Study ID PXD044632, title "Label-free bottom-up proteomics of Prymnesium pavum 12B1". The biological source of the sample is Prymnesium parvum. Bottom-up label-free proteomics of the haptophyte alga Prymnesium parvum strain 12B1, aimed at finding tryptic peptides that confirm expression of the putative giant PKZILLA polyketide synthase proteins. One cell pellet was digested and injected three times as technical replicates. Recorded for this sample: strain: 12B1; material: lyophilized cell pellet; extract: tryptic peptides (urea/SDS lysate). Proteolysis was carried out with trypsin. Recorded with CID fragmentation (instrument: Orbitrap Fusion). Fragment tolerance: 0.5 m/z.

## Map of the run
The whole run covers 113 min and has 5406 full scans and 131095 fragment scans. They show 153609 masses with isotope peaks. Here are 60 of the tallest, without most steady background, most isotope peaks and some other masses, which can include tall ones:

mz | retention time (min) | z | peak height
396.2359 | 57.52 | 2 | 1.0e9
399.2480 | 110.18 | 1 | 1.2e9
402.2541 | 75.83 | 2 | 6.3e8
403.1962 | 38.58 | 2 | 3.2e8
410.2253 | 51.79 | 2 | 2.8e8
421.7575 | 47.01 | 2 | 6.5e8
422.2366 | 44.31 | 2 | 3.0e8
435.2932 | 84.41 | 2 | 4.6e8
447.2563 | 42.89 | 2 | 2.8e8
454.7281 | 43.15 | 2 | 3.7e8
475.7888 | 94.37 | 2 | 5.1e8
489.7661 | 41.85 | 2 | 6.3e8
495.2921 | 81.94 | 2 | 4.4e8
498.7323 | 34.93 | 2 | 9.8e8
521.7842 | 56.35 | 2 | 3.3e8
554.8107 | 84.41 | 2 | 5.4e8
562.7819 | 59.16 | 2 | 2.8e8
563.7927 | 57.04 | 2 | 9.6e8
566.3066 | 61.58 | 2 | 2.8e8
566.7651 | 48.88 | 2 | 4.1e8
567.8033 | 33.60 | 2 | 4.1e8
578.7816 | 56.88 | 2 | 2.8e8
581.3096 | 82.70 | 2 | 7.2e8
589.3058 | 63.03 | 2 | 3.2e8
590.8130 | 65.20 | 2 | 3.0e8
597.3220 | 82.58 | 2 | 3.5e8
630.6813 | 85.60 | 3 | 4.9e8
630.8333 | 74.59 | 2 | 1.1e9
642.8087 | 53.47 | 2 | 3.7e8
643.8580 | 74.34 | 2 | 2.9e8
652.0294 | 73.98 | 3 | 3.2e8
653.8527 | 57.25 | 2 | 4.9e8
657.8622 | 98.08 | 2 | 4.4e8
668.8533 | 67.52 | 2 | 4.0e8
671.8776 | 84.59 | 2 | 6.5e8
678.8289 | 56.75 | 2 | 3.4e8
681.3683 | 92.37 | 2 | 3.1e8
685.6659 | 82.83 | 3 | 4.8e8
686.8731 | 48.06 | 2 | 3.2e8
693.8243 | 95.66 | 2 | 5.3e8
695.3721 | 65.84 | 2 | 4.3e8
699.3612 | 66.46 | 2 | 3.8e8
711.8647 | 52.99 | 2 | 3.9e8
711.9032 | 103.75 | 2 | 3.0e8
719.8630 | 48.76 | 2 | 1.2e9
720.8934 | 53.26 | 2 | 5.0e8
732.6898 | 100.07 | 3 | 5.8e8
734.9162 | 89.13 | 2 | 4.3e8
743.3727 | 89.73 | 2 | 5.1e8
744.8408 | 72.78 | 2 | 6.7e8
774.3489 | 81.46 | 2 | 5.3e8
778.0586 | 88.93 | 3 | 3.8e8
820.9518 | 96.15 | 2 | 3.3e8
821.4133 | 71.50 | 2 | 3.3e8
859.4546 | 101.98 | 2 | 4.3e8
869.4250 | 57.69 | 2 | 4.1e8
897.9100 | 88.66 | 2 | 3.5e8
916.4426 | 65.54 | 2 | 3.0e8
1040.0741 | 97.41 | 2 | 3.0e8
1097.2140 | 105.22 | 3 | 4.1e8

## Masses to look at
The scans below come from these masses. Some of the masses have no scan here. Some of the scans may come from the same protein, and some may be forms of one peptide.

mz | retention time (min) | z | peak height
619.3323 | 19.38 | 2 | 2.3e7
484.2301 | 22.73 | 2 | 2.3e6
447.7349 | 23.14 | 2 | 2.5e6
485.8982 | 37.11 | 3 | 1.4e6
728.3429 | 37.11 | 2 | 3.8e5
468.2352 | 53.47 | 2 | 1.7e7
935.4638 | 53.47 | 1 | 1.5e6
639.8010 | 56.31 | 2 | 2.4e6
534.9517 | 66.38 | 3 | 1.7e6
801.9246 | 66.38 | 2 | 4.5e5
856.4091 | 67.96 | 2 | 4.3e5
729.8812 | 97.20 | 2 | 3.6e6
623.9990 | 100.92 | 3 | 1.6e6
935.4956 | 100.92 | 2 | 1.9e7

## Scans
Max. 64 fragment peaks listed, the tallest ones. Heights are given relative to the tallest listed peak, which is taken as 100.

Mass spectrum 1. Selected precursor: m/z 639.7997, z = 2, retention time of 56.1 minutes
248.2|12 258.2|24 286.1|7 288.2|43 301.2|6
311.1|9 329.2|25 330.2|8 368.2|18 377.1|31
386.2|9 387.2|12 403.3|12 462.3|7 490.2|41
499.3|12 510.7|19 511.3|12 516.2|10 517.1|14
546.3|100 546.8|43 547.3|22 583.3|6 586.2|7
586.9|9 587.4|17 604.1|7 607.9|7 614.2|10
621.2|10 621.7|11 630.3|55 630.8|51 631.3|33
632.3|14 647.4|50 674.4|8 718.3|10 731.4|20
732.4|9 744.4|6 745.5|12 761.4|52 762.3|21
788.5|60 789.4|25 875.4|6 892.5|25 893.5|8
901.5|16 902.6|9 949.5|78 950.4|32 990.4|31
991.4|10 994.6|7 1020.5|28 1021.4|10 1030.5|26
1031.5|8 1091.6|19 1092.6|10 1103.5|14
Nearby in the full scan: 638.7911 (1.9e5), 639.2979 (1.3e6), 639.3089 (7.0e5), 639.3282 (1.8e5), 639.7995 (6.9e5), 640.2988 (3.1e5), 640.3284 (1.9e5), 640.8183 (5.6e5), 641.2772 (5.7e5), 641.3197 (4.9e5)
Peptide: SVAAGMNPM[+15.9949]DLR at M+1 (confidence 98%)
Assignments: 258.2 = b3, 288.2 = y2, 301.2 = a4, 311.1 = b4-H2O, 329.2 = b4, 368.2 = b5-H2O, 386.2 = b5, 403.3 = y3, 499.3 = b6-H2O, 510.7 = y9^2+, 517.1 = b6, 546.3 = y10^2+, 614.2 = b7-NH3, 630.3 = precursor-H2O^2+, 647.4 = y5, 744.4 = y6-NH3, 761.4 = y6, 762.3 = y6 M+1, 892.5 = y7, 893.5 = y7 M+1, 949.5 = y8, 950.4 = y8 M+1, 990.4 = b10, 991.4 = b10 M+1, 1020.5 = y9, 1021.4 = y9 M+1, 1091.6 = y10, 1092.6 = y10 M+1, 1103.5 = b11

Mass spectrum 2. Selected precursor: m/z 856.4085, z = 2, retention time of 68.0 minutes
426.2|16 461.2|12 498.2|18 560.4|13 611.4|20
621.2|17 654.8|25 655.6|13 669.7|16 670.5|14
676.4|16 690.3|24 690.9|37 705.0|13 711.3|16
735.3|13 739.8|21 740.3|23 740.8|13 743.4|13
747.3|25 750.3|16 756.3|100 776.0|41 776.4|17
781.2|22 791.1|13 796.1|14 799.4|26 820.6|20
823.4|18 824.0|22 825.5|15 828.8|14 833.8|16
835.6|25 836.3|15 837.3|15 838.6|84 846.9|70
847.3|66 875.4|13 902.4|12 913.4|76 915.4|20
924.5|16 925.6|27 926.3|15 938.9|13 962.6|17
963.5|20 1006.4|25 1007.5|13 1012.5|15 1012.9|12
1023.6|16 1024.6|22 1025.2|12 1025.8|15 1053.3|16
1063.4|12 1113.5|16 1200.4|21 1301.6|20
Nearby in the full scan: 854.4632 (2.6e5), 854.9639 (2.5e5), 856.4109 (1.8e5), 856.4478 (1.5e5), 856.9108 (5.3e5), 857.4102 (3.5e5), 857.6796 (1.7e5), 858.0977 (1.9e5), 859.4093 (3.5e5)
Peptide: LSPLTSTVYEC[+57.0215]QGEK (confidence 99%)
Assignments: 461.2 = y4, 621.2 = y5, 750.3 = y6, 756.3 = y13^2+, 799.4 = b8, 847.3 = precursor-H2O^2+, 913.4 = y7, 962.6 = b9, 1012.5 = y8, 1113.5 = y9, 1200.4 = y10, 1301.6 = y11

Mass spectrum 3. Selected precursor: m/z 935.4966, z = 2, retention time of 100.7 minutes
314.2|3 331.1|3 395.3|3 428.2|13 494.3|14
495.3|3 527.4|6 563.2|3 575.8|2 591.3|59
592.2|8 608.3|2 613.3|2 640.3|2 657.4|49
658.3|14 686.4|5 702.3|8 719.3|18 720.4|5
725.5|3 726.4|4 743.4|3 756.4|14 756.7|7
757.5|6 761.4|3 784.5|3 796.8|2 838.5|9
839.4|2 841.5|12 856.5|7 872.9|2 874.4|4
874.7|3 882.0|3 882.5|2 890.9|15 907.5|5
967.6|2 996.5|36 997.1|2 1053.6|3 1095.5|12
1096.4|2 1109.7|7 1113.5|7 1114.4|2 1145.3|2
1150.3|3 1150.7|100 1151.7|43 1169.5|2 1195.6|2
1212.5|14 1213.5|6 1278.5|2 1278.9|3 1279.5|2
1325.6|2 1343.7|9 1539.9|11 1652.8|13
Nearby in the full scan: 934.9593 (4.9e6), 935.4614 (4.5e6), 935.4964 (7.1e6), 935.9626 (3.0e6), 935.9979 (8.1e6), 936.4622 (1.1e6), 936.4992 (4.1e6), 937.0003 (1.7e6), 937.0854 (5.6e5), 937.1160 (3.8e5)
Peptide: STPSFQLLPDKEPVLQA (confidence 99%)
Assignments: 314.2 = y3-NH3, 331.1 = y3, 527.4 = y5, 743.4 = b7-H2O, 761.4 = b7, 784.5 = y7, 841.5 = y15^2+, 856.5 = b8-H2O, 874.4 = b8, 882.5 = y8-NH3, 890.9 = b16^2+, 996.5 = y9, 1109.7 = y10, 1343.7 = b12, 1539.9 = b14, 1652.8 = b15

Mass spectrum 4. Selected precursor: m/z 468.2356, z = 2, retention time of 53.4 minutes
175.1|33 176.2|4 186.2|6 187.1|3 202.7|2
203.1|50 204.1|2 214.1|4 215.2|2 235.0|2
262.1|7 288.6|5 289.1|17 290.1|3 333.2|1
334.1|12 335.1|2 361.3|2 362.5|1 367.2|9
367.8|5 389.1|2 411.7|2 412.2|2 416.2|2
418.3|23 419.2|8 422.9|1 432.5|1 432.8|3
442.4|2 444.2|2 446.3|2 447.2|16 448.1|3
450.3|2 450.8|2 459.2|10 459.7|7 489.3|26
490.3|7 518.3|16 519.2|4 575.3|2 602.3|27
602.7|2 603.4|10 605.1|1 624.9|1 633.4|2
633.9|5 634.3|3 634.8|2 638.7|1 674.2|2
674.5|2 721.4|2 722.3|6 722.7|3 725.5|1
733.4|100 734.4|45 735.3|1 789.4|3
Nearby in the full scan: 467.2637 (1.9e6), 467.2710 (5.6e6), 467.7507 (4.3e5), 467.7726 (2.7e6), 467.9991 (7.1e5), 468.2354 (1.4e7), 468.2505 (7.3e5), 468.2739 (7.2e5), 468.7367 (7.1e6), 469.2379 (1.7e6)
Peptide: AMMLAGVDK (confidence 99%)
Assignments: 175.1 = a2, 203.1 = b2, 262.1 = y2, 334.1 = b3, 361.3 = y3, 367.2 = y7^2+, 418.3 = y4, 432.8 = y8^2+, 447.2 = b4, 448.1 = b4 M+1, 459.2 = precursor-H2O^2+, 489.3 = y5, 518.3 = b5, 519.2 = b5 M+1, 575.3 = b6, 602.3 = y6, 733.4 = y7, 734.4 = y7 M+1, 789.4 = b8

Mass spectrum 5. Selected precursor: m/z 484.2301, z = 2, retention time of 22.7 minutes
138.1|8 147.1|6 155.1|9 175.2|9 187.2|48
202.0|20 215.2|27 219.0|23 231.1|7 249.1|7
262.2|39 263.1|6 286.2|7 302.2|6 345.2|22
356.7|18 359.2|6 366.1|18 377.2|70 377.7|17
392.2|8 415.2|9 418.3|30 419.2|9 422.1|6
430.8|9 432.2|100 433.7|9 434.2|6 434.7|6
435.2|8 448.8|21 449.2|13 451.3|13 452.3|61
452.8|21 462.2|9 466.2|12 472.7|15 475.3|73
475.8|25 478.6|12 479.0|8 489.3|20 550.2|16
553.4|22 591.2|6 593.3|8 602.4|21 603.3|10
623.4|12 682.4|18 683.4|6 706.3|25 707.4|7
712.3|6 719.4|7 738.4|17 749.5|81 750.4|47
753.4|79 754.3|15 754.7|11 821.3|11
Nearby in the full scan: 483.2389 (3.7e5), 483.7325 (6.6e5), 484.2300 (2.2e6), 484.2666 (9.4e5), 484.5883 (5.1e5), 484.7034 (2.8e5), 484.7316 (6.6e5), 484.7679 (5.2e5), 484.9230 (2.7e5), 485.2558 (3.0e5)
Compared with scan 4, the neutral mass is about 31.99 Da heavier. Shared peaks include scan 4's y2, y4, y5 and y6. Moved by the same mass, divided by the ion's charge: scan 4's b3 to 366.1, b5 to 550.2, b8 to 821.3, y8^2+ to 448.8.
Peptide: AM[+15.9949]M[+15.9949]LAGVDK (confidence 99%)
Assignments: 147.1 = y1, 219.0 = b2, 262.2 = y2, 366.1 = b3, 418.3 = y4, 419.2 = y4 M+1, 448.8 = y8^2+, 451.3 = a4, 475.3 = precursor-H2O^2+, 489.3 = y5, 550.2 = b5, 602.4 = y6, 603.3 = y6 M+1, 706.3 = b7, 707.4 = b7 M+1, 749.5 = y7, 750.4 = y7 M+1, 821.3 = b8

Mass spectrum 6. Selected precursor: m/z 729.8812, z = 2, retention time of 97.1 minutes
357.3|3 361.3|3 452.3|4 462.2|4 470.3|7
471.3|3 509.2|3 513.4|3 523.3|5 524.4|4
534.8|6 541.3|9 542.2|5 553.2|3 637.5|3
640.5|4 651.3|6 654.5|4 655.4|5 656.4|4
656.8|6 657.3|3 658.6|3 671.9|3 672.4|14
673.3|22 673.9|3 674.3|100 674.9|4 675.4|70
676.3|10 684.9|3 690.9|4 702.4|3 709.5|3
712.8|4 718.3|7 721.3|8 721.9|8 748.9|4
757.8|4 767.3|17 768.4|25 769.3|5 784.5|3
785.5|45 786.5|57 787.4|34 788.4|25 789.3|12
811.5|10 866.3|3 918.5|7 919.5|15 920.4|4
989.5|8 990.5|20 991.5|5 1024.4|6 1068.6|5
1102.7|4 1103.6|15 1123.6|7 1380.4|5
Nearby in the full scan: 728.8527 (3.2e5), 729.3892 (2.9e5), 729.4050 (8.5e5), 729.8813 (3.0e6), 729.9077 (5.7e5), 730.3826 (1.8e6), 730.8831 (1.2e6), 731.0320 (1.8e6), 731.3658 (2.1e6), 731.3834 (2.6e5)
Peptide: GSVILAMLPDTGER (confidence 99%)
Assignments: 357.3 = b4, 361.3 = y3, 452.3 = b5-H2O, 462.2 = y4, 470.3 = b5, 513.4 = a6, 523.3 = b6-H2O, 541.3 = b6, 654.5 = b7-H2O, 672.4 = b7, 674.3 = y6, 767.3 = b8-H2O, 785.5 = b8, 787.4 = y7, 918.5 = y8, 989.5 = y9, 1102.7 = y10

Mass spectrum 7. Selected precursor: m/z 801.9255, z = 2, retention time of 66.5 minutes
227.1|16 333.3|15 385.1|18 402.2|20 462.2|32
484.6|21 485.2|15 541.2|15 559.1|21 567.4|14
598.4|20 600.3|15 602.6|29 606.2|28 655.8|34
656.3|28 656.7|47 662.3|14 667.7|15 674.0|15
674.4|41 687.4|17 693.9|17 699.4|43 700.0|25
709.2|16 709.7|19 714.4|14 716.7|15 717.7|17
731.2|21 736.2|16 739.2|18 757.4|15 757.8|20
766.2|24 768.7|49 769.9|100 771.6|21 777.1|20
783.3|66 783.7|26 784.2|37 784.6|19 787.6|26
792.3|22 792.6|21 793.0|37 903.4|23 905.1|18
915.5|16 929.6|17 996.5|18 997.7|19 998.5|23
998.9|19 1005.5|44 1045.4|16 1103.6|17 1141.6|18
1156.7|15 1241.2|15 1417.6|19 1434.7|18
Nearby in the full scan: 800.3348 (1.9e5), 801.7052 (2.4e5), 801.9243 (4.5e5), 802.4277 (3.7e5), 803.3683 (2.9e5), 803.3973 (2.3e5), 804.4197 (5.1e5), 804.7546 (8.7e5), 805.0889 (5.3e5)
Against scan 6, this peptide measures about 144.09 Da heavier. Shared peaks include scan 6's y4, y6 and y7. Shifted by that mass: scan 6's b8 to 929.6 (b9 here).
Peptide: KGSVILAM[+15.9949]LPDTGER (confidence 99%)
Assignments: 462.2 = y4, 485.2 = b5, 598.4 = b6, 656.3 = y6-H2O, 674.4 = y6, 709.7 = y13^2+, 787.6 = y7, 793.0 = precursor-H2O^2+, 929.6 = b9, 1005.5 = y9, 1141.6 = b11, 1417.6 = y13

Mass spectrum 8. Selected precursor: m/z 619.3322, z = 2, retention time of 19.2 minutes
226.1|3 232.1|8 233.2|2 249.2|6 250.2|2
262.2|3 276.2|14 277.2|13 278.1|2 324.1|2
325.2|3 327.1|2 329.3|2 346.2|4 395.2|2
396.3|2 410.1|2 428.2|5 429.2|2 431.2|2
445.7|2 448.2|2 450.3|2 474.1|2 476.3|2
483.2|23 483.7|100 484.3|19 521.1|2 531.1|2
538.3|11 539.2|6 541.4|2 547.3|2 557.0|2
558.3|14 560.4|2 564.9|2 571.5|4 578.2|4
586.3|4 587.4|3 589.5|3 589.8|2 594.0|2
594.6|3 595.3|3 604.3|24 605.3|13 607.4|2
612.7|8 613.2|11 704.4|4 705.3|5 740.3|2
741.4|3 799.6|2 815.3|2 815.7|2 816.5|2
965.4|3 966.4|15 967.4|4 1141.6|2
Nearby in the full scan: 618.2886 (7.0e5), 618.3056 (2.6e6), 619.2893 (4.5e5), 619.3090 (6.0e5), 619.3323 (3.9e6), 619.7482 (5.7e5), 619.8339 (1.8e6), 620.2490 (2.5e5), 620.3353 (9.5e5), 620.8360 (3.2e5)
Peptide: unidentified

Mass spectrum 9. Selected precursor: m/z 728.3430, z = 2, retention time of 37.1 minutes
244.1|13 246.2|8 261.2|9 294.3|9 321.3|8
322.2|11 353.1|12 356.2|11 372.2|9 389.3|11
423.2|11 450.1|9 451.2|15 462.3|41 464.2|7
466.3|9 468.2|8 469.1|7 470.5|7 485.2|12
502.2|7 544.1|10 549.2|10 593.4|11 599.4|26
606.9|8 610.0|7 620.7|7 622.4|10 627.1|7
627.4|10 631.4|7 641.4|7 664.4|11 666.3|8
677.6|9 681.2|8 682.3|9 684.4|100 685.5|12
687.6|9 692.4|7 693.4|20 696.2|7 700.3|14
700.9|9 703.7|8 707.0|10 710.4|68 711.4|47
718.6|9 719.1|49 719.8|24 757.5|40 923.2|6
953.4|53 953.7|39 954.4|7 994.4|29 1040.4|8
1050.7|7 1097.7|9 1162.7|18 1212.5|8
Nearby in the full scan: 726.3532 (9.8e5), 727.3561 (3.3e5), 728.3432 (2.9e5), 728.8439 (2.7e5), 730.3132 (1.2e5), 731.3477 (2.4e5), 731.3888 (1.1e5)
Peptide: NEDGSPVGTHPAFK (confidence 99%)
Assignments: 244.1 = b2, 294.3 = y2, 462.3 = y4, 468.2 = y9-H2O^2+, 485.2 = b5-H2O, 549.2 = y11^2+, 599.4 = y5, 606.9 = y12^2+, 681.2 = b7-H2O, 682.3 = b7-NH3 or y6-H2O, 700.3 = y6, 719.1 = precursor-H2O^2+, 757.5 = y7, 953.4 = y9, 994.4 = b10, 1040.4 = y10, 1097.7 = y11, 1162.7 = b12, 1212.5 = y12

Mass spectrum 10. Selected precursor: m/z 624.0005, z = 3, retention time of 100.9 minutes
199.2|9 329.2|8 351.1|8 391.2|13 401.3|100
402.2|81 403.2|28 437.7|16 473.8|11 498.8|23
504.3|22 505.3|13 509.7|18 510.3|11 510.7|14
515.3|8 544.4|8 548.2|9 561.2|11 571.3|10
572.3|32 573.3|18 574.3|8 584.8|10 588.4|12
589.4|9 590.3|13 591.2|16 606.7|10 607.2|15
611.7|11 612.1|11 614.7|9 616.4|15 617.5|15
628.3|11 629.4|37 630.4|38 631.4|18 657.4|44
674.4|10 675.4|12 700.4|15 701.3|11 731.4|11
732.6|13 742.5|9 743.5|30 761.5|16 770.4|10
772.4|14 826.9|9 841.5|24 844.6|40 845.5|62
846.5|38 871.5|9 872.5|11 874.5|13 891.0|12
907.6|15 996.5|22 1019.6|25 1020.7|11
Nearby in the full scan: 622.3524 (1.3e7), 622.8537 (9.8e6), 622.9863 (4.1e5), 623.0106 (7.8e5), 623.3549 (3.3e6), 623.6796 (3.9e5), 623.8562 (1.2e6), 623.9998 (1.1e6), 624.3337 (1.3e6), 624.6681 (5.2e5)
Same neutral mass as scan 3, in a different charge state and at about the same time. Recurring here: scan 3's b7, b8, b16^2+, y9 and y15^2+.
Peptide: STPSFQLLPDKEPVLQA (confidence 90%)
Assignments: 437.7 = b8^2+, 498.8 = y9^2+, 510.3 = y5-NH3, 612.1 = y11^2+, 630.4 = b6-H2O, 631.4 = b6-H2O M+1, 743.5 = b7-H2O, 761.5 = b7, 770.4 = b14^2+, 826.9 = b15^2+, 841.5 = y15^2+, 874.5 = b8, 891.0 = b16^2+, 996.5 = y9

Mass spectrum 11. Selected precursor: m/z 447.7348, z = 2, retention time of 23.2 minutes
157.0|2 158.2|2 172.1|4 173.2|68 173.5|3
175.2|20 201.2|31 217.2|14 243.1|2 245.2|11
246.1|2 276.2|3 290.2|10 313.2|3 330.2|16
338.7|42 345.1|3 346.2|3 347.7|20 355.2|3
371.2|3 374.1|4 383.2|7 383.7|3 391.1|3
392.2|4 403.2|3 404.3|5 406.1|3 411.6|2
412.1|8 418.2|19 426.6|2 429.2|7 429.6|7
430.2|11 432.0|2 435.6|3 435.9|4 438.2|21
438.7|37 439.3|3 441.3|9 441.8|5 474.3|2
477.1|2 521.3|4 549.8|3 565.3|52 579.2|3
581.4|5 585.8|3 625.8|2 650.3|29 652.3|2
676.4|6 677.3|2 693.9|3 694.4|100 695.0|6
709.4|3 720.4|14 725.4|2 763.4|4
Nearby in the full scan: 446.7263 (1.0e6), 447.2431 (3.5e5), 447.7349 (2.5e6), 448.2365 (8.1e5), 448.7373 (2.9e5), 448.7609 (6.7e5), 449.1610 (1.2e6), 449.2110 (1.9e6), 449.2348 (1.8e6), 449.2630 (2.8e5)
Peptide: SIEFKDR (confidence 95%)
Assignments: 173.2 = a2, 175.2 = y1, 201.2 = b2, 290.2 = y2, 330.2 = b3, 338.7 = y5-H2O^2+, 347.7 = y5^2+, 418.2 = y3, 438.7 = precursor-H2O^2+, 565.3 = y4, 676.4 = y5-H2O, 694.4 = y5, 720.4 = b6

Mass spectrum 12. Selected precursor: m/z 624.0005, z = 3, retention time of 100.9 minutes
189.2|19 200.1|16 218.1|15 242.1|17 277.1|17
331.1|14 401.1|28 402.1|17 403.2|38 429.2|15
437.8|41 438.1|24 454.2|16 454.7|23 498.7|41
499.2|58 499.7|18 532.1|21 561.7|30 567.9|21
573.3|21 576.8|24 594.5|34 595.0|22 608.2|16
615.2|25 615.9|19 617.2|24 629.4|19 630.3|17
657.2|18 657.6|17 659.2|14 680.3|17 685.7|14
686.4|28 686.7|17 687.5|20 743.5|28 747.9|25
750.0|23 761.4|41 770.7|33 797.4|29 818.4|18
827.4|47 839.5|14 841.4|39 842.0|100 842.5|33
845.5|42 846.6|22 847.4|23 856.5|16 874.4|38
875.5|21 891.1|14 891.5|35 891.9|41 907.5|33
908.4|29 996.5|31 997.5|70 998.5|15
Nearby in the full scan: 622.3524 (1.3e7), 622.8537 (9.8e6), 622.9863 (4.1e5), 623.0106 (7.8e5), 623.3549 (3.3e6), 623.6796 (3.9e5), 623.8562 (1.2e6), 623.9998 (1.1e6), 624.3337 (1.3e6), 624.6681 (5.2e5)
The same precursor as scan 10 and at about the same time. The peaks in common include scan 10's b8, b8^2+, b14^2+, b15^2+, b16^2+, y9, y9^2+ and y15^2+.
Peptide: STPSFQLLPDKEPVLQA (confidence 99%)
Assignments: 189.2 = b2, 200.1 = y2-H2O, 218.1 = y2, 331.1 = y3, 437.8 = b8^2+, 499.2 = y9^2+, 608.2 = b11^2+, 761.4 = b7, 770.7 = b14^2+, 827.4 = b15^2+, 841.4 = y15^2+, 874.4 = b8, 875.5 = b8 M+1, 891.1 = b16^2+, 891.9 = y16^2+, 996.5 = y9

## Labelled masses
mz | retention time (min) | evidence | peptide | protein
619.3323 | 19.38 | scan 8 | unassigned | -
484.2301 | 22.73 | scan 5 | AM[+15.9949]M[+15.9949]LAGVDK | Uncharacterized protein (A0AB34JW33)
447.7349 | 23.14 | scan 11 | SIEFKDR | Uncharacterized protein (A0AB34JW33)
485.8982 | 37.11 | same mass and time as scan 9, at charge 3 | NEDGSPVGTHPAFK | Tryptophan synthase beta chain-like PALP domain-containing protein (A0AB34K5D7)
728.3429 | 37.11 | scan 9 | NEDGSPVGTHPAFK | Tryptophan synthase beta chain-like PALP domain-containing protein (A0AB34K5D7)
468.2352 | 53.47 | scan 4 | AMMLAGVDK | Uncharacterized protein (A0AB34JW33)
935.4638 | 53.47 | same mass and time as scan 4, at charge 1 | AMMLAGVDK | Uncharacterized protein (A0AB34JW33)
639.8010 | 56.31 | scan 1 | SVAAGMNPM[+15.9949]DLR at M+1 | Uncharacterized protein (A0AB34JW33)
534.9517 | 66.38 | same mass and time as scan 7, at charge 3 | KGSVILAM[+15.9949]LPDTGER | Tryptophan synthase beta chain-like PALP domain-containing protein (A0AB34K5D7)
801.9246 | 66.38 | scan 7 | KGSVILAM[+15.9949]LPDTGER | Tryptophan synthase beta chain-like PALP domain-containing protein (A0AB34K5D7)
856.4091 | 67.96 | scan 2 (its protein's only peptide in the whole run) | LSPLTSTVYEC[+57.0215]QGEK | Receptor ligand binding region domain-containing protein (A0AB34ILX1) (rests on one peptide)
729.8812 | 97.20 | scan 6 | GSVILAMLPDTGER | Tryptophan synthase beta chain-like PALP domain-containing protein (A0AB34K5D7)
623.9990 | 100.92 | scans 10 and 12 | STPSFQLLPDKEPVLQA | Tryptophan synthase beta chain-like PALP domain-containing protein (A0AB34K5D7)
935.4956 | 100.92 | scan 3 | STPSFQLLPDKEPVLQA | Tryptophan synthase beta chain-like PALP domain-containing protein (A0AB34K5D7)

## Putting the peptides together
- Scans 1, 4, 5 and 11: 3 peptides of Uncharacterized protein (AB1Y20_020733, A0AB34JW33). These scans cover residues 36-44, 81-87 and 128-139 of its 572 residues.
- Scans 3, 6, 7, 9, 10 and 12: 4 peptides of Tryptophan synthase beta chain-like PALP domain-containing protein (AB1Y20_009742, A0AB34K5D7). These scans cover residues 253-266, 336-350 and 374-390 of its 390 residues.